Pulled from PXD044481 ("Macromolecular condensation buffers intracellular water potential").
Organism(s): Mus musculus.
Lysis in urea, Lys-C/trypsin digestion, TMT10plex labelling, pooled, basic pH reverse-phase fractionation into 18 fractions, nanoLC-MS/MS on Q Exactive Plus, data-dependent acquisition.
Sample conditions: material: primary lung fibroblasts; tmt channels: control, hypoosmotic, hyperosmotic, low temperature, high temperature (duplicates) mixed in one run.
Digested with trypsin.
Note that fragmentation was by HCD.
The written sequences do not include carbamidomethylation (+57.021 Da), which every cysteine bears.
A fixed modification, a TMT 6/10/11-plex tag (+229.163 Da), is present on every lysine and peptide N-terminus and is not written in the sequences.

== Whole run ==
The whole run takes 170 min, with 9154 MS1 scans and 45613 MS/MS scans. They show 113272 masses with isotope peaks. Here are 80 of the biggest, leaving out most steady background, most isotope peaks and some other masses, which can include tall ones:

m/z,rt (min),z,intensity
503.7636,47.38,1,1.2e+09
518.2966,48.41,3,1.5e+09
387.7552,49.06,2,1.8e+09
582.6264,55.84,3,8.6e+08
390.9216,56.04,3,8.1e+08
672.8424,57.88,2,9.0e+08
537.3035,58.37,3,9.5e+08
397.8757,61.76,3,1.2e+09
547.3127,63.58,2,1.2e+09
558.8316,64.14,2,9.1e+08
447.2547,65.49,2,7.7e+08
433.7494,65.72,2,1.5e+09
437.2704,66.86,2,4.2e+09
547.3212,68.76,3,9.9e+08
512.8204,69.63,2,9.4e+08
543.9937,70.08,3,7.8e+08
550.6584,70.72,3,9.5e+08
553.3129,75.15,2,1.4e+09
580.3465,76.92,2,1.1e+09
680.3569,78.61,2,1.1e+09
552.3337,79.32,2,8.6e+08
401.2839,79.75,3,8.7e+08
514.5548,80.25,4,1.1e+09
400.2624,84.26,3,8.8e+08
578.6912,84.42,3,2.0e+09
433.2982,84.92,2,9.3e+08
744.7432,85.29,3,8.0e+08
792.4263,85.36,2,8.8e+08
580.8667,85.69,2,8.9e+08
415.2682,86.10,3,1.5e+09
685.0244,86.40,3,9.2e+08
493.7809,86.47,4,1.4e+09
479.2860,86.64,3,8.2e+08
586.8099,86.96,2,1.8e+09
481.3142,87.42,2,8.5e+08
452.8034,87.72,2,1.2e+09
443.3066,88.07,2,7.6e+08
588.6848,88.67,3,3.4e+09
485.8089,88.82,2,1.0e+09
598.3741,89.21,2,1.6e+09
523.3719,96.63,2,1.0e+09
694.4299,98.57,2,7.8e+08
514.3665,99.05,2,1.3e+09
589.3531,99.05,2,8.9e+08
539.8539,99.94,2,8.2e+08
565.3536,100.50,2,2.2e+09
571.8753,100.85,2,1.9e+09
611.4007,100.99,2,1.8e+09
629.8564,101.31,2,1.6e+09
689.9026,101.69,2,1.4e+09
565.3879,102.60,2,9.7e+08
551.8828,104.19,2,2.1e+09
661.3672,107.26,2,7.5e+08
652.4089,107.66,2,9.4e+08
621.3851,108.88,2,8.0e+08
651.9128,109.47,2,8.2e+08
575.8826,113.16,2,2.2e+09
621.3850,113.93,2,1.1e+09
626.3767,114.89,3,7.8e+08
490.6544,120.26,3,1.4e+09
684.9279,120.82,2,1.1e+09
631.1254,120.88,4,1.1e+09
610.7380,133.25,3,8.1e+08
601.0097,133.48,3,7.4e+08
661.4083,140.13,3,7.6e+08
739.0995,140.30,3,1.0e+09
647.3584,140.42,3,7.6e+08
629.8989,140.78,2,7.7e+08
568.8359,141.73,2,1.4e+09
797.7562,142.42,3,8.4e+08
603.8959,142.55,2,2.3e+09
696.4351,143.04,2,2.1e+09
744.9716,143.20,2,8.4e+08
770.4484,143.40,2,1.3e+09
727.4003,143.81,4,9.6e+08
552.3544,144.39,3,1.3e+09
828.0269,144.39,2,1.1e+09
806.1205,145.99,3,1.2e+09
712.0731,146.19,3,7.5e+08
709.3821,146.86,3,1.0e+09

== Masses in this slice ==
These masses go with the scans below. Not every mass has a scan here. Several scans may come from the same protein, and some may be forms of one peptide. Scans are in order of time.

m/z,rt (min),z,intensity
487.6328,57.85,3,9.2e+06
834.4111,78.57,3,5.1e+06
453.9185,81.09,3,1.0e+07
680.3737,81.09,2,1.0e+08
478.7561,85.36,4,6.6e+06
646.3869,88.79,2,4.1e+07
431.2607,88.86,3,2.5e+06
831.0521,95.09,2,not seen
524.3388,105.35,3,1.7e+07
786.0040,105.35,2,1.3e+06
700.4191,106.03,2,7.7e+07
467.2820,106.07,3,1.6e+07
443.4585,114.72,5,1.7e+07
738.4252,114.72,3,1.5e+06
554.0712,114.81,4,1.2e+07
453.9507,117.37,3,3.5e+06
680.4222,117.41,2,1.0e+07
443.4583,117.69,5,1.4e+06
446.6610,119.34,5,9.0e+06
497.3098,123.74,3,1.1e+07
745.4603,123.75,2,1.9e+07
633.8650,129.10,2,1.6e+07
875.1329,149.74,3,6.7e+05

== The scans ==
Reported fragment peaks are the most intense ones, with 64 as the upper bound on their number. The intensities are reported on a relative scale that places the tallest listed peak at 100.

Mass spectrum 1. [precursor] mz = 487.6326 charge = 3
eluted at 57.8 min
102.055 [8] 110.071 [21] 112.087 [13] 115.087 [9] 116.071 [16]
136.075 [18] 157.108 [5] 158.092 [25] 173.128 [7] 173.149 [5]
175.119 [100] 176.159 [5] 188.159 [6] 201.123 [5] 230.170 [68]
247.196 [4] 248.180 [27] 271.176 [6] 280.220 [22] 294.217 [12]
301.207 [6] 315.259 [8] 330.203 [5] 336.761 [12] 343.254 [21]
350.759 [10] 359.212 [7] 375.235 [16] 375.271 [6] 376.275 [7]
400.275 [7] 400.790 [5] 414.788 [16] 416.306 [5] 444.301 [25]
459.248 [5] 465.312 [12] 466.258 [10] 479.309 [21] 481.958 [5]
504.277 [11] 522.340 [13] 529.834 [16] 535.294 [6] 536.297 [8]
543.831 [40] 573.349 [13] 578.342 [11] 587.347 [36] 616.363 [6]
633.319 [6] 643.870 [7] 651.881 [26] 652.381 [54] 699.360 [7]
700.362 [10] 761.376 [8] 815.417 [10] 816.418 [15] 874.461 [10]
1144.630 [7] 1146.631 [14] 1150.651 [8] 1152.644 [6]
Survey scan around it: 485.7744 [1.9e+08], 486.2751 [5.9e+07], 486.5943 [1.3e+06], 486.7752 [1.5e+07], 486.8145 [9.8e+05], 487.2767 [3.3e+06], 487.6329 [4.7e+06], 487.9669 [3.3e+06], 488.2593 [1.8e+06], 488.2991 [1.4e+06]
Top hit: KIQEESLR (high)
Labelled peaks:
102.055 [8](imm. E) 110.071 [21](?) 112.087 [13](imm. R-NH3) 115.087 [9](?) 116.071 [16](?)
136.075 [18](?) 157.108 [5](y1-H2O) 158.092 [25](y1-NH3) 173.128 [7](?) 173.149 [5](?)
175.119 [100](y1) 176.159 [5](?) 188.159 [6](?) 201.123 [5](?) 230.170 [68](whole tag)
247.196 [4](?) 248.180 [27](?) 271.176 [6](y2-NH3) 280.220 [22](?) 294.217 [12](b1(2+))
301.207 [6](?) 315.259 [8](?) 330.203 [5](?) 336.761 [12](?) 343.254 [21](?)
350.759 [10](b2(2+)) 359.212 [7](?) 375.235 [16](y3) 375.271 [6](?) 376.275 [7](?)
400.275 [7](?) 400.790 [5](?) 414.788 [16](b3(2+)) 416.306 [5](?) 444.301 [25](?)
459.248 [5](?) 465.312 [12](?) 466.258 [10](?) 479.309 [21](b4(2+)) 481.958 [5](precursor-NH3(3+))
504.277 [11](y4) 522.340 [13](?) 529.834 [16](?) 535.294 [6](?) 536.297 [8](?)
543.831 [40](b5(2+)) 573.349 [13](?) 578.342 [11](b6-H2O(2+)) 587.347 [36](b6(2+)) 616.363 [6](?)
633.319 [6](y5) 643.870 [7](?) 651.881 [26](?) 652.381 [54](?) 699.360 [7](?)
700.362 [10](?) 761.376 [8](y6) 815.417 [10](?) 816.418 [15](?) 874.461 [10](y7)
1144.630 [7](?) 1146.631 [14](?) 1150.651 [8](?) 1152.644 [6](?)

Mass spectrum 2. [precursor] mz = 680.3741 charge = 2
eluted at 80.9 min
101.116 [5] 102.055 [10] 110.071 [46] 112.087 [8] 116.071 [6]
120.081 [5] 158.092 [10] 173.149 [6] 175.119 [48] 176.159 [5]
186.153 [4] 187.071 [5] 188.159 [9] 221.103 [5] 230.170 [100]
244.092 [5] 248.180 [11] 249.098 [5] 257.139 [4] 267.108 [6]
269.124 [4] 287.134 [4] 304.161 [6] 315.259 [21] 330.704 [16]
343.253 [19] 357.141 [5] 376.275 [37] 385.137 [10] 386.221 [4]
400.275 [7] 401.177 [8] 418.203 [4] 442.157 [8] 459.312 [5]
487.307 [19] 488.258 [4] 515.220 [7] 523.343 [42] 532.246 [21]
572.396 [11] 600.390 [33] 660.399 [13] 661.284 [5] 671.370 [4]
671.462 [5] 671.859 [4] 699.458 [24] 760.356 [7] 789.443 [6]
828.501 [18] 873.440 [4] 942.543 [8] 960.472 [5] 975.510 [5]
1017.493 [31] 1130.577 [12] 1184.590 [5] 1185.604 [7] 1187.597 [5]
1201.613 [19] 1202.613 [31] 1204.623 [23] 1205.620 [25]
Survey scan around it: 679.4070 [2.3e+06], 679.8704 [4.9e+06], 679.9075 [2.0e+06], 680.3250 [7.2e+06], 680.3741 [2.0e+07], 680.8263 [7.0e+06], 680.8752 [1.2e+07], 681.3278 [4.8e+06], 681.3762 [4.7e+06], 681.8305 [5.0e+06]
Top hit: LGSLVENNER (high)
Labelled peaks:
101.116 [5](?) 102.055 [10](imm. E) 110.071 [46](?) 112.087 [8](imm. R-NH3) 116.071 [6](?)
120.081 [5](?) 158.092 [10](y1-NH3) 173.149 [6](?) 175.119 [48](y1) 176.159 [5](?)
186.153 [4](?) 187.071 [5](?) 188.159 [9](?) 221.103 [5](?) 230.170 [100](whole tag)
244.092 [5](?) 248.180 [11](?) 249.098 [5](?) 257.139 [4](?) 267.108 [6](?)
269.124 [4](?) 287.134 [4](y2-NH3) 304.161 [6](y2) 315.259 [21](a1) 330.704 [16](?)
343.253 [19](b1) 357.141 [5](?) 376.275 [37](?) 385.137 [10](?) 386.221 [4](?)
400.275 [7](b2) 401.177 [8](y3-NH3) 418.203 [4](y3) 442.157 [8](?) 459.312 [5](a3)
487.307 [19](b3) 488.258 [4](?) 515.220 [7](y4-NH3) 523.343 [42](?) 532.246 [21](y4)
572.396 [11](a4) 600.390 [33](b4) 660.399 [13](?) 661.284 [5](y5) 671.370 [4](precursor-H2O(2+))
671.462 [5](a5) 671.859 [4](precursor-NH3(2+)) 699.458 [24](b5) 760.356 [7](y6) 789.443 [6](?)
828.501 [18](b6) 873.440 [4](y7) 942.543 [8](b7) 960.472 [5](y8) 975.510 [5](?)
1017.493 [31](y9) 1130.577 [12](?) 1184.590 [5](?) 1185.604 [7](?) 1187.597 [5](?)
1201.613 [19](?) 1202.613 [31](?) 1204.623 [23](?) 1205.620 [25](?)

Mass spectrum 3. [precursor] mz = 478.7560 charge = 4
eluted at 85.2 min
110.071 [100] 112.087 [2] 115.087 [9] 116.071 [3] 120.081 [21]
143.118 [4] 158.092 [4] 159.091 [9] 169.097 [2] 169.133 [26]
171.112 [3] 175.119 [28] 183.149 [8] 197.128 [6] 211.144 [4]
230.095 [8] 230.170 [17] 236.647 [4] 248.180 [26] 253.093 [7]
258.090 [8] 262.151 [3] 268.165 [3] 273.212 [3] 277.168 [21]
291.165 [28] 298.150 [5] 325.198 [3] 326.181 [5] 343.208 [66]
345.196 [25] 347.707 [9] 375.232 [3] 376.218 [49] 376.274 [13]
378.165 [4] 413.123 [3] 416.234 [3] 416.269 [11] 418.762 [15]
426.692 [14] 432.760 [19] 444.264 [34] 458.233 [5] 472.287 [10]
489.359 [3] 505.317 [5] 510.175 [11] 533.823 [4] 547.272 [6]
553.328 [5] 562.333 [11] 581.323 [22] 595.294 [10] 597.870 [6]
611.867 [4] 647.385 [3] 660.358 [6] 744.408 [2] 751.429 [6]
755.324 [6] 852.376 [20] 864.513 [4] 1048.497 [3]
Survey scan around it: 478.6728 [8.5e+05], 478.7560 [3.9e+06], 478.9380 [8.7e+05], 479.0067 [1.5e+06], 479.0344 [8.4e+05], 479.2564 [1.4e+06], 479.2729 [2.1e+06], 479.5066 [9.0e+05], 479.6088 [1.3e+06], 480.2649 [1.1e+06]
Top hit: DVHLGLPVPCHDPAR (high)
Labelled peaks:
110.071 [100](imm. H) 112.087 [2](imm. R-NH3) 115.087 [9](?) 116.071 [3](?) 120.081 [21](?)
143.118 [4](int(LG-CO)) 158.092 [4](y1-NH3) 159.091 [9](?) 169.097 [2](int(PA)) 169.133 [26](int(PV-CO))
171.112 [3](int(LG)) 175.119 [28](y1) 183.149 [8](int(LP-CO)) 197.128 [6](int(PV)) 211.144 [4](int(LP))
230.095 [8](int(PC-CO)) 230.170 [17](whole tag) 236.647 [4](?) 248.180 [26](?) 253.093 [7](int(HD))
258.090 [8](int(PC)) 262.151 [3](?) 268.165 [3](int(GLP)) 273.212 [3](?) 277.168 [21](?)
291.165 [28](b3(2+)) 298.150 [5](y5(2+)) 325.198 [3](y3-H2O) 326.181 [5](y3-NH3) 343.208 [66](y3)
345.196 [25](b1) 347.707 [9](b4(2+)) 375.232 [3](?) 376.218 [49](b5(2+)) 376.274 [13](?)
378.165 [4](y6(2+)) 413.123 [3](int(CHD)) 416.234 [3](?) 416.269 [11](a2) 418.762 [15](?)
426.692 [14](y7(2+)) 432.760 [19](b6(2+)) 444.264 [34](b2) 458.233 [5](y4) 472.287 [10](?)
489.359 [3](?) 505.317 [5](?) 510.175 [11](int(PCHD)) 533.823 [4](?) 547.272 [6](?)
553.328 [5](a3) 562.333 [11](?) 581.323 [22](b3) 595.294 [10](y5) 597.870 [6](?)
611.867 [4](?) 647.385 [3](?) 660.358 [6](?) 744.408 [2](?) 751.429 [6](b5)
755.324 [6](y6) 852.376 [20](y7) 864.513 [4](b6) 1048.497 [3](y9)

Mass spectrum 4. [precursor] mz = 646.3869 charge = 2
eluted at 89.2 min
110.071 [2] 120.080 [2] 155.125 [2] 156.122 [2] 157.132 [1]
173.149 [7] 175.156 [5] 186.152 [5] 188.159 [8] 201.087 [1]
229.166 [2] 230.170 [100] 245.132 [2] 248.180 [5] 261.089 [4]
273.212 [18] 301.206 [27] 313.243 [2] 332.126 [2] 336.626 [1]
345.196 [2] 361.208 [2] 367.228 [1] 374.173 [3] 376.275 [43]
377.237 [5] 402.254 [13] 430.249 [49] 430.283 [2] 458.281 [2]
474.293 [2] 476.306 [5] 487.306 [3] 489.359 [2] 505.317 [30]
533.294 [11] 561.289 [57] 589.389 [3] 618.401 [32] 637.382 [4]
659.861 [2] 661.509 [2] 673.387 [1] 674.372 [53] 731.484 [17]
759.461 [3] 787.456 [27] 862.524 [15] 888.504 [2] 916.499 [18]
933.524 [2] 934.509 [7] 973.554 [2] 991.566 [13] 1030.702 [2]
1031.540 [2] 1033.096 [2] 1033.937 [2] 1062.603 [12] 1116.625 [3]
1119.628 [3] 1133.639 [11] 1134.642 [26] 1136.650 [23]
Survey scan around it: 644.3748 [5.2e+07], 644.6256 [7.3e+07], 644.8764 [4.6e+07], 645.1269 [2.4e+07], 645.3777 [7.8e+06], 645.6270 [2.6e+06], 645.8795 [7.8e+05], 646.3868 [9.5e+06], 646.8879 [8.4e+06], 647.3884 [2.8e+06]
Top hit: AEMIIEK (high)
Labelled peaks:
110.071 [2](?) 120.080 [2](?) 155.125 [2](?) 156.122 [2](?) 157.132 [1](?)
173.149 [7](?) 175.156 [5](?) 186.152 [5](?) 188.159 [8](?) 201.087 [1](?)
229.166 [2](?) 230.170 [100](whole tag) 245.132 [2](int(MI)) 248.180 [5](?) 261.089 [4](int(EM))
273.212 [18](a1) 301.206 [27](b1) 313.243 [2](?) 332.126 [2](?) 336.626 [1](?)
345.196 [2](?) 361.208 [2](?) 367.228 [1](?) 374.173 [3](int(EMI)) 376.275 [43](y1)
377.237 [5](?) 402.254 [13](a2) 430.249 [49](b2) 430.283 [2](?) 458.281 [2](?)
474.293 [2](?) 476.306 [5](?) 487.306 [3](y2-H2O) 489.359 [2](?) 505.317 [30](y2)
533.294 [11](a3) 561.289 [57](b3) 589.389 [3](?) 618.401 [32](y3) 637.382 [4](precursor-H2O(2+))
659.861 [2](?) 661.509 [2](?) 673.387 [1](?) 674.372 [53](b4) 731.484 [17](y4)
759.461 [3](a5) 787.456 [27](b5) 862.524 [15](y5) 888.504 [2](a6) 916.499 [18](b6)
933.524 [2](?) 934.509 [7](?) 973.554 [2](y6-H2O) 991.566 [13](y6) 1030.702 [2](?)
1031.540 [2](?) 1033.096 [2](?) 1033.937 [2](?) 1062.603 [12](?) 1116.625 [3](?)
1119.628 [3](?) 1133.639 [11](?) 1134.642 [26](?) 1136.650 [23](?)

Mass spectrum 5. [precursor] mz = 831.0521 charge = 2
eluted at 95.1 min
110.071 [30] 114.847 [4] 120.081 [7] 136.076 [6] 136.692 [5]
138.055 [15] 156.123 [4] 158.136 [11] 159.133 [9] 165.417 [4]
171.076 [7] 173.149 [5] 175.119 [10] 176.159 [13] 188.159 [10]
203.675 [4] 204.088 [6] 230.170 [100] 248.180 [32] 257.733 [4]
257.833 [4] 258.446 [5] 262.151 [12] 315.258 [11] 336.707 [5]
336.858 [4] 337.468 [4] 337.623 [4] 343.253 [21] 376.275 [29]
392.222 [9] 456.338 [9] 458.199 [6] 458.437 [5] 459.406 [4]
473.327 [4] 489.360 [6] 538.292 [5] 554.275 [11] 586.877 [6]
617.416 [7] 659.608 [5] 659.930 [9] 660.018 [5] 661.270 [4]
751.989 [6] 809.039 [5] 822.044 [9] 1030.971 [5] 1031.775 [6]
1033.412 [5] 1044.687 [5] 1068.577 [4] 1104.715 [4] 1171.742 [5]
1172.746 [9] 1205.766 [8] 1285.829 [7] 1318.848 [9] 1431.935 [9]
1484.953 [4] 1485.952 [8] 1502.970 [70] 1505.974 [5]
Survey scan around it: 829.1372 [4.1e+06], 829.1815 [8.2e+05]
Top hit: LLTKEQLK at M+1 (low)
Labelled peaks:
110.071 [30](?) 114.847 [4](?) 120.081 [7](?) 136.076 [6](?) 136.692 [5](?)
138.055 [15](?) 156.123 [4](?) 158.136 [11](?) 159.133 [9](?) 165.417 [4](?)
171.076 [7](?) 173.149 [5](?) 175.119 [10](?) 176.159 [13](?) 188.159 [10](?)
203.675 [4](?) 204.088 [6](?) 230.170 [100](whole tag) 248.180 [32](?) 257.733 [4](?)
257.833 [4](?) 258.446 [5](?) 262.151 [12](?) 315.258 [11](a1) 336.707 [5](?)
336.858 [4](?) 337.468 [4](?) 337.623 [4](?) 343.253 [21](b1) 376.275 [29](y1)
392.222 [9](?) 456.338 [9](b2) 458.199 [6](?) 458.437 [5](?) 459.406 [4](?)
473.327 [4](?) 489.360 [6](y2) 538.292 [5](?) 554.275 [11](?) 586.877 [6](?)
617.416 [7](y3) 659.608 [5](?) 659.930 [9](?) 660.018 [5](?) 661.270 [4](?)
751.989 [6](?) 809.039 [5](?) 822.044 [9](precursor-NH3(2+)) 1030.971 [5](?) 1031.775 [6](?)
1033.412 [5](?) 1044.687 [5](?) 1068.577 [4](?) 1104.715 [4](?) 1171.742 [5](b6)
1172.746 [9](b6 iso1) 1205.766 [8](?) 1285.829 [7](?) 1318.848 [9](?) 1431.935 [9](?)
1484.953 [4](?) 1485.952 [8](?) 1502.970 [70](?) 1505.974 [5](?)

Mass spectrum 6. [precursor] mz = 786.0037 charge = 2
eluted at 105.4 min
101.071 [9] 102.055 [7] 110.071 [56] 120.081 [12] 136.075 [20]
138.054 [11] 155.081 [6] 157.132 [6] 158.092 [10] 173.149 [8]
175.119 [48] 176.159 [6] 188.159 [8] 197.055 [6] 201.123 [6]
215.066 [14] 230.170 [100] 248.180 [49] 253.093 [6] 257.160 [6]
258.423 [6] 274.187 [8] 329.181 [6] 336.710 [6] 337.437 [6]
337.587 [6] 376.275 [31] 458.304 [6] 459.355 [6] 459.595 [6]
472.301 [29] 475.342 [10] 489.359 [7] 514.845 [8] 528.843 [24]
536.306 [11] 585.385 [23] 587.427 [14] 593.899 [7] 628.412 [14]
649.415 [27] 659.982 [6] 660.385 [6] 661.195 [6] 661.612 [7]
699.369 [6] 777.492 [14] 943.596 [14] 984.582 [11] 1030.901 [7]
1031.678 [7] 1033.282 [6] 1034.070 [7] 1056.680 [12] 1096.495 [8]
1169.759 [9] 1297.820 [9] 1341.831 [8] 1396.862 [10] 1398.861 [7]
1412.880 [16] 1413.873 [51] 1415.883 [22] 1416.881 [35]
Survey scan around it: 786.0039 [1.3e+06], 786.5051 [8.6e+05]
Top hit: KLNEILQVR (high)
Labelled peaks:
101.071 [9](imm. Q) 102.055 [7](imm. E) 110.071 [56](?) 120.081 [12](?) 136.075 [20](?)
138.054 [11](?) 155.081 [6](?) 157.132 [6](?) 158.092 [10](y1-NH3) 173.149 [8](?)
175.119 [48](y1) 176.159 [6](?) 188.159 [8](?) 197.055 [6](?) 201.123 [6](?)
215.066 [14](?) 230.170 [100](whole tag) 248.180 [49](?) 253.093 [6](?) 257.160 [6](y2-NH3)
258.423 [6](?) 274.187 [8](y2) 329.181 [6](?) 336.710 [6](?) 337.437 [6](?)
337.587 [6](?) 376.275 [31](?) 458.304 [6](?) 459.355 [6](?) 459.595 [6](?)
472.301 [29](b4(2+)) 475.342 [10](?) 489.359 [7](?) 514.845 [8](?) 528.843 [24](b5(2+))
536.306 [11](?) 585.385 [23](b6(2+)) 587.427 [14](b1) 593.899 [7](?) 628.412 [14](y5)
649.415 [27](b7(2+)) 659.982 [6](?) 660.385 [6](?) 661.195 [6](?) 661.612 [7](?)
699.369 [6](?) 777.492 [14](precursor-NH3(2+)) 943.596 [14](b4) 984.582 [11](y8) 1030.901 [7](?)
1031.678 [7](?) 1033.282 [6](?) 1034.070 [7](?) 1056.680 [12](b5) 1096.495 [8](?)
1169.759 [9](b6) 1297.820 [9](b7) 1341.831 [8](?) 1396.862 [10](?) 1398.861 [7](?)
1412.880 [16](?) 1413.873 [51](?) 1415.883 [22](?) 1416.881 [35](?)

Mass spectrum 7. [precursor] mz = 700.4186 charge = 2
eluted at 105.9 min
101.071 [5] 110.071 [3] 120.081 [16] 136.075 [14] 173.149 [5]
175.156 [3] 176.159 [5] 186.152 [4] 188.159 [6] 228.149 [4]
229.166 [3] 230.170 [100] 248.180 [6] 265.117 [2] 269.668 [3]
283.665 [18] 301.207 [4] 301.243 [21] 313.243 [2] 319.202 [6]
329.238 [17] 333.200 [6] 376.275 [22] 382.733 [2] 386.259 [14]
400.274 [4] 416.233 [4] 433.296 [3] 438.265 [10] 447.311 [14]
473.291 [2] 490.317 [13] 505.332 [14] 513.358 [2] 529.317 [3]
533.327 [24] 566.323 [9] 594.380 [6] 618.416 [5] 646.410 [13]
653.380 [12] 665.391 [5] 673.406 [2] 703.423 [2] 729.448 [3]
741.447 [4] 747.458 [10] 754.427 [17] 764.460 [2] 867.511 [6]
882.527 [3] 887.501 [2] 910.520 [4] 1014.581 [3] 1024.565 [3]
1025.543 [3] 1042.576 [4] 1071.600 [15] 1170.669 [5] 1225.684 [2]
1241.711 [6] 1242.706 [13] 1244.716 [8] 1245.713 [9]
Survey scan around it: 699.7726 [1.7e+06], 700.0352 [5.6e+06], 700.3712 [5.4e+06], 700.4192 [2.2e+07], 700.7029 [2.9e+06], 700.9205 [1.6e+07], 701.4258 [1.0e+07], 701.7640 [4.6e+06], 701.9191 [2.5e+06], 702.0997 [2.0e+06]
Top hit: VGFITYNK (high)
Labelled peaks:
101.071 [5](?) 110.071 [3](?) 120.081 [16](imm. F) 136.075 [14](imm. Y) 173.149 [5](?)
175.156 [3](?) 176.159 [5](?) 186.152 [4](?) 188.159 [6](?) 228.149 [4](?)
229.166 [3](?) 230.170 [100](whole tag) 248.180 [6](?) 265.117 [2](int(TY)) 269.668 [3](?)
283.665 [18](?) 301.207 [4](?) 301.243 [21](a1) 313.243 [2](?) 319.202 [6](?)
329.238 [17](b1) 333.200 [6](?) 376.275 [22](y1) 382.733 [2](?) 386.259 [14](b2)
400.274 [4](?) 416.233 [4](?) 433.296 [3](?) 438.265 [10](?) 447.311 [14](?)
473.291 [2](y2-NH3) 490.317 [13](y2) 505.332 [14](a3) 513.358 [2](?) 529.317 [3](?)
533.327 [24](b3) 566.323 [9](?) 594.380 [6](?) 618.416 [5](a4) 646.410 [13](b4)
653.380 [12](y3) 665.391 [5](?) 673.406 [2](?) 703.423 [2](?) 729.448 [3](b5-H2O)
741.447 [4](?) 747.458 [10](b5) 754.427 [17](y4) 764.460 [2](?) 867.511 [6](y5)
882.527 [3](a6) 887.501 [2](?) 910.520 [4](b6) 1014.581 [3](y6) 1024.565 [3](b7)
1025.543 [3](?) 1042.576 [4](?) 1071.600 [15](y7) 1170.669 [5](?) 1225.684 [2](?)
1241.711 [6](?) 1242.706 [13](?) 1244.716 [8](?) 1245.713 [9](?)
Another precursor seems to contribute: AHQVVEDGYEFFAK [z=3] - 438.265: b2, 447.311: y2, 566.323: b3, 594.380: y3, 665.391: b4, 741.447: y4, 764.460: b5

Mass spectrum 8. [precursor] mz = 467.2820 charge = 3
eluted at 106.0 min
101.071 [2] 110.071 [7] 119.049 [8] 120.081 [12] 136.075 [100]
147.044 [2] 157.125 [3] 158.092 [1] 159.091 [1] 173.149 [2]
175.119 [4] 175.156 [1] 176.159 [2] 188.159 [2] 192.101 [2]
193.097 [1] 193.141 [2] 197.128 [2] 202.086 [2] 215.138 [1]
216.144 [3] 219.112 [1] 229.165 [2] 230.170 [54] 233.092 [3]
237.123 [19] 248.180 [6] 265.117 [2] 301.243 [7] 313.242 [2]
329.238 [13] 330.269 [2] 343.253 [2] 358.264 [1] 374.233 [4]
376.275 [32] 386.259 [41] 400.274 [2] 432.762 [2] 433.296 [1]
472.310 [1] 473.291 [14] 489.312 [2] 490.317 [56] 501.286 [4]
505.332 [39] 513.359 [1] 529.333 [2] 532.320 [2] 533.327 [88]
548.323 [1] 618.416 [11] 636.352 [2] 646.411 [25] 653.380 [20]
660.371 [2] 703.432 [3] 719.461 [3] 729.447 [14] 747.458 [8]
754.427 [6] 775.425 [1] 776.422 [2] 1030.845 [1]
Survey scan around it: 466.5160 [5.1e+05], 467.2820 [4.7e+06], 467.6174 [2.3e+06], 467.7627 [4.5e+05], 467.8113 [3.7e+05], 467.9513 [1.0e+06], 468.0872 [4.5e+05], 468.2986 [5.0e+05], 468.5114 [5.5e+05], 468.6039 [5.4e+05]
Same neutral mass as scan 7, in a different charge state and at about the same time. Recurring here: that scan's b2, b3, b4, b5, y1, y2, y3 and y4.
Top hit: VGFITYNK (high)
Labelled peaks:
101.071 [2](?) 110.071 [7](?) 119.049 [8](?) 120.081 [12](imm. F) 136.075 [100](imm. Y)
147.044 [2](?) 157.125 [3](?) 158.092 [1](?) 159.091 [1](?) 173.149 [2](?)
175.119 [4](?) 175.156 [1](?) 176.159 [2](?) 188.159 [2](?) 192.101 [2](?)
193.097 [1](?) 193.141 [2](?) 197.128 [2](int(IT-H2O)) 202.086 [2](?) 215.138 [1](int(IT))
216.144 [3](?) 219.112 [1](?) 229.165 [2](?) 230.170 [54](whole tag) 233.092 [3](?)
237.123 [19](int(TY-CO)) 248.180 [6](?) 265.117 [2](int(TY)) 301.243 [7](a1) 313.242 [2](?)
329.238 [13](b1) 330.269 [2](?) 343.253 [2](?) 358.264 [1](a2) 374.233 [4](?)
376.275 [32](y1) 386.259 [41](b2) 400.274 [2](?) 432.762 [2](?) 433.296 [1](?)
472.310 [1](y2-H2O) 473.291 [14](y2-NH3) 489.312 [2](?) 490.317 [56](y2) 501.286 [4](?)
505.332 [39](a3) 513.359 [1](?) 529.333 [2](?) 532.320 [2](?) 533.327 [88](b3)
548.323 [1](?) 618.416 [11](a4) 636.352 [2](y3-NH3) 646.411 [25](b4) 653.380 [20](y3)
660.371 [2](?) 703.432 [3](?) 719.461 [3](a5) 729.447 [14](b5-H2O) 747.458 [8](b5)
754.427 [6](y4) 775.425 [1](?) 776.422 [2](?) 1030.845 [1](?)

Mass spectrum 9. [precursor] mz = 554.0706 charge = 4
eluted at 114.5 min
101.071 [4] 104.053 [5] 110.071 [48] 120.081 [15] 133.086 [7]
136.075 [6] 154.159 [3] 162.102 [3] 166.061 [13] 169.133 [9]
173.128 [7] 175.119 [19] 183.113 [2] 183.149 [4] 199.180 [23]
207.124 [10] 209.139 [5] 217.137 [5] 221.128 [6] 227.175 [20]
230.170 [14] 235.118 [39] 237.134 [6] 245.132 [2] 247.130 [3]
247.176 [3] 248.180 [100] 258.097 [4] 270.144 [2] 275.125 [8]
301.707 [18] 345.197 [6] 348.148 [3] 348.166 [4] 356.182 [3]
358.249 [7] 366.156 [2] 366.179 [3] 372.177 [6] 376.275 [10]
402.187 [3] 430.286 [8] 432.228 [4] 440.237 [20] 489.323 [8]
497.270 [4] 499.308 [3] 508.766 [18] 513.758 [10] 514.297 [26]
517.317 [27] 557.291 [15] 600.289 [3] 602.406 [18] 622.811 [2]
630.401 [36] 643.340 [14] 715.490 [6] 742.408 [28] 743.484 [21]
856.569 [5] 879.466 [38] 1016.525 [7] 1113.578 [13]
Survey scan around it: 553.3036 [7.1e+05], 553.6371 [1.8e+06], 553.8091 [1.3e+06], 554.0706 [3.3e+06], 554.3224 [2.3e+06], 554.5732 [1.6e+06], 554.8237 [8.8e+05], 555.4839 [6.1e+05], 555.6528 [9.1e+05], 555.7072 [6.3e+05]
Top hit: LSSLIILMPHHVEPLER (high)
Labelled peaks:
101.071 [4](?) 104.053 [5](imm. M) 110.071 [48](imm. H) 120.081 [15](?) 133.086 [7](?)
136.075 [6](?) 154.159 [3](?) 162.102 [3](?) 166.061 [13](?) 169.133 [9](?)
173.128 [7](?) 175.119 [19](y1) 183.113 [2](?) 183.149 [4](?) 199.180 [23](int(LI-CO))
207.124 [10](int(PH-CO)) 209.139 [5](int(HV-CO)) 217.137 [5](int(LM-CO)) 221.128 [6](?) 227.175 [20](int(LI))
230.170 [14](whole tag) 235.118 [39](int(PH)) 237.134 [6](int(HV)) 245.132 [2](int(LM)) 247.130 [3](int(HH-CO))
247.176 [3](?) 248.180 [100](?) 258.097 [4](?) 270.144 [2](?) 275.125 [8](int(HH))
301.707 [18](?) 345.197 [6](?) 348.148 [3](?) 348.166 [4](int(HVE-H2O)) 356.182 [3](?)
358.249 [7](?) 366.156 [2](int(MPH)) 366.179 [3](int(HVE)) 372.177 [6](int(PHH)) 376.275 [10](?)
402.187 [3](?) 430.286 [8](b2) 432.228 [4](?) 440.237 [20](y7(2+)) 489.323 [8](a3)
497.270 [4](y4-NH3) 499.308 [3](b3-H2O) 508.766 [18](y8(2+)) 513.758 [10](?) 514.297 [26](y4)
517.317 [27](b3) 557.291 [15](y9(2+)) 600.289 [3](int(PHHVE)) 602.406 [18](a4) 622.811 [2](y10(2+))
630.401 [36](b4) 643.340 [14](y5) 715.490 [6](a5) 742.408 [28](y6) 743.484 [21](b5)
856.569 [5](b6) 879.466 [38](y7) 1016.525 [7](y8) 1113.578 [13](y9)

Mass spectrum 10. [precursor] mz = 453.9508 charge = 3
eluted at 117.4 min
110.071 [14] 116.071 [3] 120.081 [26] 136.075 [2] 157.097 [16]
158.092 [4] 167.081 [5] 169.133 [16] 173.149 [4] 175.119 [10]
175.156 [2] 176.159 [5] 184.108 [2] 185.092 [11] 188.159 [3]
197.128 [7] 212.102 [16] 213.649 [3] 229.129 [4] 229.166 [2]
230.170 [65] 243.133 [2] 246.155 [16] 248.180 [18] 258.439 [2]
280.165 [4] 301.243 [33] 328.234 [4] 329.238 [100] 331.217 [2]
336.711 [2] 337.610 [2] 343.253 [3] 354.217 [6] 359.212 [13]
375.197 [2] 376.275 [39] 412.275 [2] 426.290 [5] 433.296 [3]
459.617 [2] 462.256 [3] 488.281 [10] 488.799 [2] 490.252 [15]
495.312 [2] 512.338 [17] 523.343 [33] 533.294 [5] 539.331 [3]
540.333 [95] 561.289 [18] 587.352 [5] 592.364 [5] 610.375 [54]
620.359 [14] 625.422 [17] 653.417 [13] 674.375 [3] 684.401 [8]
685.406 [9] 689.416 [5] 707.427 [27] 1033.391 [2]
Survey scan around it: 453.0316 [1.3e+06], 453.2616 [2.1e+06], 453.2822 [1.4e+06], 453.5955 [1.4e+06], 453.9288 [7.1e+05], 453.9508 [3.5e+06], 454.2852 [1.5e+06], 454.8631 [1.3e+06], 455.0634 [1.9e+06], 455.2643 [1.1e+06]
Top hit: VPNLPSFK (high)
Labelled peaks:
110.071 [14](?) 116.071 [3](?) 120.081 [26](imm. F) 136.075 [2](?) 157.097 [16](int(PS-CO))
158.092 [4](?) 167.081 [5](int(PS-H2O)) 169.133 [16](?) 173.149 [4](?) 175.119 [10](?)
175.156 [2](?) 176.159 [5](?) 184.108 [2](int(PN-CO)) 185.092 [11](int(PS)) 188.159 [3](?)
197.128 [7](?) 212.102 [16](int(PN)) 213.649 [3](?) 229.129 [4](?) 229.166 [2](?)
230.170 [65](whole tag) 243.133 [2](?) 246.155 [16](?) 248.180 [18](?) 258.439 [2](?)
280.165 [4](?) 301.243 [33](a1) 328.234 [4](?) 329.238 [100](b1) 331.217 [2](?)
336.711 [2](?) 337.610 [2](?) 343.253 [3](?) 354.217 [6](y4(2+)) 359.212 [13](?)
375.197 [2](?) 376.275 [39](y1) 412.275 [2](?) 426.290 [5](b2) 433.296 [3](?)
459.617 [2](?) 462.256 [3](?) 488.281 [10](?) 488.799 [2](?) 490.252 [15](?)
495.312 [2](?) 512.338 [17](a3) 523.343 [33](y2) 533.294 [5](?) 539.331 [3](?)
540.333 [95](b3) 561.289 [18](?) 587.352 [5](?) 592.364 [5](y3-H2O) 610.375 [54](y3)
620.359 [14](?) 625.422 [17](a4) 653.417 [13](b4) 674.375 [3](?) 684.401 [8](?)
685.406 [9](?) 689.416 [5](y4-H2O) 707.427 [27](y4) 1033.391 [2](?)

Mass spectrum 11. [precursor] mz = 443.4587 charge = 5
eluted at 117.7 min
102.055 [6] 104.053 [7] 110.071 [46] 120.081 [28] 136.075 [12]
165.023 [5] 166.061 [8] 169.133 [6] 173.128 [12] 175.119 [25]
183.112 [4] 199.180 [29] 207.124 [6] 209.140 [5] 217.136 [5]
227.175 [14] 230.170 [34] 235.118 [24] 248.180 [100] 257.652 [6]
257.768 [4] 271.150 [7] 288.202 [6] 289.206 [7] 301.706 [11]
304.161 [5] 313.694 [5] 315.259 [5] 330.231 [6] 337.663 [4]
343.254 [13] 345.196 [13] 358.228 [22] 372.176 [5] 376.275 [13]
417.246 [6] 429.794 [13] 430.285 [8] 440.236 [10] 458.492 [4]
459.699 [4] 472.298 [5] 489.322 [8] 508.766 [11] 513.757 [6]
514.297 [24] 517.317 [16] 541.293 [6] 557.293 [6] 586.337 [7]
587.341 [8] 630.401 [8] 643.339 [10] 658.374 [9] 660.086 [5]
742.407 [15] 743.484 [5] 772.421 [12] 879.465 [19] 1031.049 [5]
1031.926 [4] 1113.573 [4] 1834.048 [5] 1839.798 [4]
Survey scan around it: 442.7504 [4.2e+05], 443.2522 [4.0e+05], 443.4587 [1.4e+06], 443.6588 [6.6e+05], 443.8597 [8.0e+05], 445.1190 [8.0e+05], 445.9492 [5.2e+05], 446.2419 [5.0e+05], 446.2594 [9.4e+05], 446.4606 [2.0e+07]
The same neutral mass as scan 9, in a different charge state, but 3 min later. The peaks in common include scan 9's y4, y5, y6, y7, y7(2+), y8(2+), y9 and y9(2+).
Top hit: LSSLIILMPHHVEPLER (high)
Labelled peaks:
102.055 [6](imm. E) 104.053 [7](imm. M) 110.071 [46](imm. H) 120.081 [28](?) 136.075 [12](?)
165.023 [5](?) 166.061 [8](?) 169.133 [6](?) 173.128 [12](?) 175.119 [25](y1)
183.112 [4](?) 199.180 [29](?) 207.124 [6](?) 209.140 [5](?) 217.136 [5](?)
227.175 [14](?) 230.170 [34](whole tag) 235.118 [24](?) 248.180 [100](?) 257.652 [6](y4(2+))
257.768 [4](?) 271.150 [7](?) 288.202 [6](?) 289.206 [7](?) 301.706 [11](?)
304.161 [5](y2) 313.694 [5](?) 315.259 [5](a1) 330.231 [6](?) 337.663 [4](?)
343.254 [13](b1) 345.196 [13](?) 358.228 [22](?) 372.176 [5](int(PHH)) 376.275 [13](?)
417.246 [6](y3) 429.794 [13](?) 430.285 [8](b2) 440.236 [10](y7(2+)) 458.492 [4](?)
459.699 [4](?) 472.298 [5](?) 489.322 [8](a3) 508.766 [11](y8(2+)) 513.757 [6](?)
514.297 [24](y4) 517.317 [16](b3) 541.293 [6](?) 557.293 [6](y9(2+)) 586.337 [7](?)
587.341 [8](?) 630.401 [8](b4) 643.339 [10](y5) 658.374 [9](?) 660.086 [5](?)
742.407 [15](y6) 743.484 [5](b5) 772.421 [12](?) 879.465 [19](y7) 1031.049 [5](?)
1031.926 [4](?) 1113.573 [4](y9) 1834.048 [5](?) 1839.798 [4](?)

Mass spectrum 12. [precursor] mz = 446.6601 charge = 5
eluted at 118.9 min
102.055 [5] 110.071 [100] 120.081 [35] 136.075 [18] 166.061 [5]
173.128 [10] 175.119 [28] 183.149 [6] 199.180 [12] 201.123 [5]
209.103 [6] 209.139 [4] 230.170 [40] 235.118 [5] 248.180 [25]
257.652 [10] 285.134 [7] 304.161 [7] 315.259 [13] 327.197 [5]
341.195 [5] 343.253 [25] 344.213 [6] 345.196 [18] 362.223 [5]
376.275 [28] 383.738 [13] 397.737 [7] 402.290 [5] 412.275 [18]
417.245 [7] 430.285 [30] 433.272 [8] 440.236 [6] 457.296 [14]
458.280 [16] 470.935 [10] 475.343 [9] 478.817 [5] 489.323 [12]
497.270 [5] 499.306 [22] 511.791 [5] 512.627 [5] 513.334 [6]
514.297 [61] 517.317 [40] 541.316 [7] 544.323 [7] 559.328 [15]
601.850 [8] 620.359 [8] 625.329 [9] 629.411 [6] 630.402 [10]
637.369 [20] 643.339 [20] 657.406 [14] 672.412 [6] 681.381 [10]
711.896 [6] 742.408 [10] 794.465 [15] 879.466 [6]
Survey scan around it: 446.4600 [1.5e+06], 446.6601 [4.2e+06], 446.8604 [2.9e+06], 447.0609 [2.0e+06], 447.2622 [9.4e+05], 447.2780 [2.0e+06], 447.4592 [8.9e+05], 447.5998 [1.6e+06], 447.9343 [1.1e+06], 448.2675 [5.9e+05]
Relative to scan 11, the neutral mass is about 16.01 Da heavier. The peaks in common include that scan's y2, y3, y4, y4(2+), y5, y6, y7 and y7(2+).
Top hit: LSSLIILM[Oxidation]PHHVEPLER (fairly high)
Labelled peaks:
102.055 [5](imm. E) 110.071 [100](imm. H) 120.081 [35](?) 136.075 [18](?) 166.061 [5](?)
173.128 [10](int(SL-CO)) 175.119 [28](y1) 183.149 [6](?) 199.180 [12](?) 201.123 [5](int(SL))
209.103 [6](?) 209.139 [4](?) 230.170 [40](whole tag) 235.118 [5](int(PH)) 248.180 [25](?)
257.652 [10](y4(2+)) 285.134 [7](?) 304.161 [7](y2) 315.259 [13](a1) 327.197 [5](?)
341.195 [5](?) 343.253 [25](b1) 344.213 [6](?) 345.196 [18](?) 362.223 [5](?)
376.275 [28](?) 383.738 [13](?) 397.737 [7](?) 402.290 [5](a2) 412.275 [18](b2-H2O)
417.245 [7](y3) 430.285 [30](b2) 433.272 [8](?) 440.236 [6](y7(2+)) 457.296 [14](?)
458.280 [16](?) 470.935 [10](?) 475.343 [9](?) 478.817 [5](?) 489.323 [12](a3)
497.270 [5](y4-NH3) 499.306 [22](b3-H2O) 511.791 [5](?) 512.627 [5](?) 513.334 [6](?)
514.297 [61](y4) 517.317 [40](b3) 541.316 [7](?) 544.323 [7](?) 559.328 [15](?)
601.850 [8](?) 620.359 [8](?) 625.329 [9](y5-H2O) 629.411 [6](?) 630.402 [10](b4)
637.369 [20](?) 643.339 [20](y5) 657.406 [14](?) 672.412 [6](?) 681.381 [10](?)
711.896 [6](?) 742.408 [10](y6) 794.465 [15](?) 879.466 [6](y7)

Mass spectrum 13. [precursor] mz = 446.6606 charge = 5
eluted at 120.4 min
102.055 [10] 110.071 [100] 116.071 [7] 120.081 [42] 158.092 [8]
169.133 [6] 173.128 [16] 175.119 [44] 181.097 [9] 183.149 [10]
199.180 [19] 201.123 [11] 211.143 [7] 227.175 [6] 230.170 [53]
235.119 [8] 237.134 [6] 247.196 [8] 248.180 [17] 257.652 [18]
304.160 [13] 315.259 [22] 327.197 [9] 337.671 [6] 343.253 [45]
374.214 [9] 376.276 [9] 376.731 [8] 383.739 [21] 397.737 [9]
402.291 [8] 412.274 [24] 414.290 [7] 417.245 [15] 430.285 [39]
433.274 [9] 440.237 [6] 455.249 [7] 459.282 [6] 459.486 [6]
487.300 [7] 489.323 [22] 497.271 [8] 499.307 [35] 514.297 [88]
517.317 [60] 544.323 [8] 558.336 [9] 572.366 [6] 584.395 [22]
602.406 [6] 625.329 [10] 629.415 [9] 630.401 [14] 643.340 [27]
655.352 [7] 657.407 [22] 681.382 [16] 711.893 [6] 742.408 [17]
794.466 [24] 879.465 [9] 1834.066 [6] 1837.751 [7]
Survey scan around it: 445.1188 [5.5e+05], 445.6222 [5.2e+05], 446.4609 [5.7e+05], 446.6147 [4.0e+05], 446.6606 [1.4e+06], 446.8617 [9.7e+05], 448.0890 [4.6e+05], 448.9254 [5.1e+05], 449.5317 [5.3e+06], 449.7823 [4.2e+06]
Same precursor as scan 12. Recurring here: that scan's y2, y3, y4, y4(2+), y5, y6, y7 and y7(2+).
Top hit: LSSLIILM[Oxidation]PHHVEPLER (fairly high)
Labelled peaks:
102.055 [10](imm. E) 110.071 [100](imm. H) 116.071 [7](?) 120.081 [42](?) 158.092 [8](y1-NH3)
169.133 [6](?) 173.128 [16](int(SL-CO)) 175.119 [44](y1) 181.097 [9](?) 183.149 [10](int(PL-CO))
199.180 [19](int(LI-CO)) 201.123 [11](int(SL)) 211.143 [7](int(PL)) 227.175 [6](int(LI)) 230.170 [53](whole tag)
235.119 [8](int(PH)) 237.134 [6](int(HV)) 247.196 [8](?) 248.180 [17](?) 257.652 [18](y4(2+))
304.160 [13](y2) 315.259 [22](a1) 327.197 [9](?) 337.671 [6](?) 343.253 [45](b1)
374.214 [9](?) 376.276 [9](?) 376.731 [8](?) 383.739 [21](?) 397.737 [9](?)
402.291 [8](a2) 412.274 [24](b2-H2O) 414.290 [7](?) 417.245 [15](y3) 430.285 [39](b2)
433.274 [9](?) 440.237 [6](y7(2+)) 455.249 [7](?) 459.282 [6](?) 459.486 [6](?)
487.300 [7](?) 489.323 [22](a3) 497.271 [8](y4-NH3) 499.307 [35](b3-H2O) 514.297 [88](y4)
517.317 [60](b3) 544.323 [8](?) 558.336 [9](?) 572.366 [6](?) 584.395 [22](?)
602.406 [6](a4) 625.329 [10](y5-H2O) 629.415 [9](?) 630.401 [14](b4) 643.340 [27](y5)
655.352 [7](?) 657.407 [22](?) 681.382 [16](?) 711.893 [6](?) 742.408 [17](y6)
794.466 [24](?) 879.465 [9](y7) 1834.066 [6](?) 1837.751 [7](?)

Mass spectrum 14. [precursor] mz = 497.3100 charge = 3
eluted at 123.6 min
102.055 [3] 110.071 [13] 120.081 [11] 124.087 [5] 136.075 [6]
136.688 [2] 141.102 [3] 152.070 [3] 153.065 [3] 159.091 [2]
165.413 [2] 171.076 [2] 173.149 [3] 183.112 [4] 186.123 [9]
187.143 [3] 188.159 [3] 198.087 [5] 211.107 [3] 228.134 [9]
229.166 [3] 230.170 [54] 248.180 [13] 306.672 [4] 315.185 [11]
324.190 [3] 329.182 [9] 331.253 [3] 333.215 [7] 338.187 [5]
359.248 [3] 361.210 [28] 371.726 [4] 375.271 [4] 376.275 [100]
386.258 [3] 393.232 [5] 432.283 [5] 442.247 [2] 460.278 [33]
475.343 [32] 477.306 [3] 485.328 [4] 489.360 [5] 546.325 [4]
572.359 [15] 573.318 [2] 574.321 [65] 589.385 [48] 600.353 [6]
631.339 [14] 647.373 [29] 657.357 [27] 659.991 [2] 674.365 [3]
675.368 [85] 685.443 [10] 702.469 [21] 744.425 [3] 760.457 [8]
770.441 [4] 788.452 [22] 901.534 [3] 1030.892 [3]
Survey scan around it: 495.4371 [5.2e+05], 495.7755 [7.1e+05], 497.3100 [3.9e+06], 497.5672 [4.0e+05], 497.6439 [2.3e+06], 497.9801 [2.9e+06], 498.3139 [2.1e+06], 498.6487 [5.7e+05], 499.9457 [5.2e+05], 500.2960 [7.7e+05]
Top hit: MVNTLLNVK (high)
Labelled peaks:
102.055 [3](?) 110.071 [13](?) 120.081 [11](?) 124.087 [5](?) 136.075 [6](?)
136.688 [2](?) 141.102 [3](?) 152.070 [3](?) 153.065 [3](?) 159.091 [2](?)
165.413 [2](?) 171.076 [2](?) 173.149 [3](?) 183.112 [4](?) 186.123 [9](?)
187.143 [3](?) 188.159 [3](?) 198.087 [5](?) 211.107 [3](?) 228.134 [9](int(LN))
229.166 [3](?) 230.170 [54](whole tag) 248.180 [13](?) 306.672 [4](?) 315.185 [11](?)
324.190 [3](?) 329.182 [9](int(NTL)) 331.253 [3](?) 333.215 [7](a1) 338.187 [5](?)
359.248 [3](y1-NH3) 361.210 [28](b1) 371.726 [4](?) 375.271 [4](?) 376.275 [100](y1)
386.258 [3](?) 393.232 [5](?) 432.283 [5](a2) 442.247 [2](?) 460.278 [33](b2)
475.343 [32](y2) 477.306 [3](?) 485.328 [4](?) 489.360 [5](?) 546.325 [4](a3)
572.359 [15](y3-NH3) 573.318 [2](?) 574.321 [65](b3) 589.385 [48](y3) 600.353 [6](?)
631.339 [14](?) 647.373 [29](a4) 657.357 [27](b4-H2O) 659.991 [2](?) 674.365 [3](?)
675.368 [85](b4) 685.443 [10](y4-NH3) 702.469 [21](y4) 744.425 [3](?) 760.457 [8](a5)
770.441 [4](b5-H2O) 788.452 [22](b5) 901.534 [3](b6) 1030.892 [3](?)

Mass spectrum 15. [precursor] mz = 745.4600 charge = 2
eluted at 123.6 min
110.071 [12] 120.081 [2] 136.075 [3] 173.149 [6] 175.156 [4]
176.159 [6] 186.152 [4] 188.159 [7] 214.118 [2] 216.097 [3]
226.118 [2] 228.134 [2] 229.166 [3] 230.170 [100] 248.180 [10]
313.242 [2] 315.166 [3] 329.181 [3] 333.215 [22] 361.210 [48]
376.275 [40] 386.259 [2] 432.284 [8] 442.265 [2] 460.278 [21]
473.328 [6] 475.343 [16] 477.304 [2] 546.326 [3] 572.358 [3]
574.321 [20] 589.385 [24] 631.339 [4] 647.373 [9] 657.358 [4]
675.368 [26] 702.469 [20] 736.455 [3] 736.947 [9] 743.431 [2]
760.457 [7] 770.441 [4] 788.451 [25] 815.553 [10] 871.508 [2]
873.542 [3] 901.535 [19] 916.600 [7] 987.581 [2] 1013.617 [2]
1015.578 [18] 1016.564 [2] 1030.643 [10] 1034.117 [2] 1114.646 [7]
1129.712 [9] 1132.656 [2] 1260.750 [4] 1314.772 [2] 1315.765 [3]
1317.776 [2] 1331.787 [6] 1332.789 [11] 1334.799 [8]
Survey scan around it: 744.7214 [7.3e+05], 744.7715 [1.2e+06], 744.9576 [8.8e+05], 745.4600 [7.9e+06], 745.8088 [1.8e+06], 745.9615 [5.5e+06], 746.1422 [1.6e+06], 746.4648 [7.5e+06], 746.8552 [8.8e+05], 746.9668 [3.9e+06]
The same neutral mass as scan 14, in a different charge state and at about the same time. The peaks in common include that scan's b3, b4, b5, b6, y1, y2, y3 and y4.
Top hit: MVNTLLNVK (high)
Labelled peaks:
110.071 [12](?) 120.081 [2](?) 136.075 [3](?) 173.149 [6](?) 175.156 [4](?)
176.159 [6](?) 186.152 [4](?) 188.159 [7](?) 214.118 [2](int(VN)) 216.097 [3](int(NT))
226.118 [2](?) 228.134 [2](int(LN)) 229.166 [3](?) 230.170 [100](whole tag) 248.180 [10](?)
313.242 [2](?) 315.166 [3](int(VNT)) 329.181 [3](int(NTL)) 333.215 [22](a1) 361.210 [48](b1)
376.275 [40](y1) 386.259 [2](?) 432.284 [8](a2) 442.265 [2](b2-H2O) 460.278 [21](b2)
473.328 [6](?) 475.343 [16](y2) 477.304 [2](?) 546.326 [3](a3) 572.358 [3](y3-NH3)
574.321 [20](b3) 589.385 [24](y3) 631.339 [4](?) 647.373 [9](a4) 657.358 [4](b4-H2O)
675.368 [26](b4) 702.469 [20](y4) 736.455 [3](precursor-H2O(2+)) 736.947 [9](precursor-NH3(2+)) 743.431 [2](?)
760.457 [7](a5) 770.441 [4](b5-H2O) 788.451 [25](b5) 815.553 [10](y5) 871.508 [2](?)
873.542 [3](a6) 901.535 [19](b6) 916.600 [7](y6) 987.581 [2](a7) 1013.617 [2](y7-NH3)
1015.578 [18](b7) 1016.564 [2](?) 1030.643 [10](y7) 1034.117 [2](?) 1114.646 [7](b8)
1129.712 [9](y8) 1132.656 [2](?) 1260.750 [4](?) 1314.772 [2](?) 1315.765 [3](?)
1317.776 [2](?) 1331.787 [6](?) 1332.789 [11](?) 1334.799 [8](?)

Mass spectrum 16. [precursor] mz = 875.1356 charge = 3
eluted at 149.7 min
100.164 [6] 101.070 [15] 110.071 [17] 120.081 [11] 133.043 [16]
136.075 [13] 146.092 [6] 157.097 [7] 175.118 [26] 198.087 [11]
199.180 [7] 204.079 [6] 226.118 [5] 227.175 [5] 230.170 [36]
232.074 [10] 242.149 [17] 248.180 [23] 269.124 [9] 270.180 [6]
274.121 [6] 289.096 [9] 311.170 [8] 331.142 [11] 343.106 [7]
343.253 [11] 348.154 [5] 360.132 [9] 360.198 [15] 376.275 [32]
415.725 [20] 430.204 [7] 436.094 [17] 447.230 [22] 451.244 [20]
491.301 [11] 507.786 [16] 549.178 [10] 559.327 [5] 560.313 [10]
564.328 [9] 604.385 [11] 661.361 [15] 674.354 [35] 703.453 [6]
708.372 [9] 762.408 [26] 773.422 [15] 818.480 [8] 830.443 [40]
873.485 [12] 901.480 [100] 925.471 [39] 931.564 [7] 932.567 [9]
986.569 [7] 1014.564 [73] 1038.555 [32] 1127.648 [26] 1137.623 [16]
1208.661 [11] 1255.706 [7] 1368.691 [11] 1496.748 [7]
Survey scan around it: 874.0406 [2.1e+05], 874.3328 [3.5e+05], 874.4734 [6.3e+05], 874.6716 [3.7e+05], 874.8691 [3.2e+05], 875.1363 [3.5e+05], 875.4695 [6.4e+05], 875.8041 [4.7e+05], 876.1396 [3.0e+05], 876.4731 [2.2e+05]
Top hit: LSEDVGALIQCAVLYTTISGQR (high)
Labelled peaks:
100.164 [6](?) 101.070 [15](imm. Q) 110.071 [17](?) 120.081 [11](?) 133.043 [16](imm. C(cam))
136.075 [13](imm. Y) 146.092 [6](?) 157.097 [7](int(VG)) 175.118 [26](y1) 198.087 [11](?)
199.180 [7](int(LI-CO)) 204.079 [6](int(CA-CO)) 226.118 [5](?) 227.175 [5](int(LI)) 230.170 [36](whole tag)
232.074 [10](int(CA)) 242.149 [17](int(IQ)) 248.180 [23](?) 269.124 [9](?) 270.180 [6](?)
274.121 [6](?) 289.096 [9](int(QC)) 311.170 [8](?) 331.142 [11](int(CAV)) 343.106 [7](?)
343.253 [11](b1) 348.154 [5](?) 360.132 [9](int(QCA)) 360.198 [15](y3) 376.275 [32](?)
415.725 [20](?) 430.204 [7](y4-NH3) 436.094 [17](?) 447.230 [22](y4) 451.244 [20](?)
491.301 [11](?) 507.786 [16](?) 549.178 [10](?) 559.327 [5](b3) 560.313 [10](y5)
564.328 [9](?) 604.385 [11](?) 661.361 [15](y6) 674.354 [35](b4) 703.453 [6](?)
708.372 [9](?) 762.408 [26](y7) 773.422 [15](b5) 818.480 [8](?) 830.443 [40](b6)
873.485 [12](a7) 901.480 [100](b7) 925.471 [39](y8) 931.564 [7](?) 932.567 [9](?)
986.569 [7](a8) 1014.564 [73](b8) 1038.555 [32](y9) 1127.648 [26](b9) 1137.623 [16](y10)
1208.661 [11](y11) 1255.706 [7](b10) 1368.691 [11](y12) 1496.748 [7](y13)

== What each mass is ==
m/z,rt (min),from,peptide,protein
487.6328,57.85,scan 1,KIQEESLR,Eif3c
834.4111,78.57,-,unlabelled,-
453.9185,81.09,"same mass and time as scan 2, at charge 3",LGSLVENNER,Eif3c
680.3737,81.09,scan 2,LGSLVENNER,Eif3c
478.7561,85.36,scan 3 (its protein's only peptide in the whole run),DVHLGLPVPCHDPAR,Ufsp1 (rests on one peptide)
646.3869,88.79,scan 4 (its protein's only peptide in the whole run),AEMIIEK,Scpep1 (rests on one peptide)
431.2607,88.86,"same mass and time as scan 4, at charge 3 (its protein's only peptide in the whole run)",AEMIIEK,Scpep1 (rests on one peptide)
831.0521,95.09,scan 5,LLTKEQLK at M+1 (uncertain),"Serpinh1, if the peptide is right"
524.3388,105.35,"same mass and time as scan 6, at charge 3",KLNEILQVR,Eif3c
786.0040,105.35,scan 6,KLNEILQVR,Eif3c
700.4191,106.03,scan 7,VGFITYNK,Sec24d
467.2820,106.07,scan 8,VGFITYNK,Sec24d
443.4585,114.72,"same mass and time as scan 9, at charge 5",LSSLIILMPHHVEPLER,Serpinh1
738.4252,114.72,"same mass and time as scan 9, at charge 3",LSSLIILMPHHVEPLER,Serpinh1
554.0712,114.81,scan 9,LSSLIILMPHHVEPLER,Serpinh1
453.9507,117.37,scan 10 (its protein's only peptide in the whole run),VPNLPSFK,Ap3s1 (rests on one peptide)
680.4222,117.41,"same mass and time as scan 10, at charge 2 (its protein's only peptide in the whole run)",VPNLPSFK,Ap3s1 (rests on one peptide)
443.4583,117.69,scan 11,LSSLIILMPHHVEPLER,Serpinh1
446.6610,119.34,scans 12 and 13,LSSLIILM[Oxidation]PHHVEPLER,Serpinh1
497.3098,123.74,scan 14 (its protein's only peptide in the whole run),MVNTLLNVK,Dtd2 (rests on one peptide)
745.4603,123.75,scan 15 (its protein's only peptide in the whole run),MVNTLLNVK,Dtd2 (rests on one peptide)
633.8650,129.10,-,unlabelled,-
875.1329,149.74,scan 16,LSEDVGALIQCAVLYTTISGQR,Sec24d

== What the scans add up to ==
- Scans 1, 2 and 6: 3 peptides of Eukaryotic translation initiation factor 3 subunit C (Eif3c, Q8R1B4). These scans cover residues 330-338, 780-787 and 861-870 of its 911 residues.
- Scans 7, 8 and 16: 2 peptides of SEC24 homolog D, COPII coat complex component (Sec24d, Q6NXL1). These scans cover residues 485-492 and 737-758 of its 1032 residues.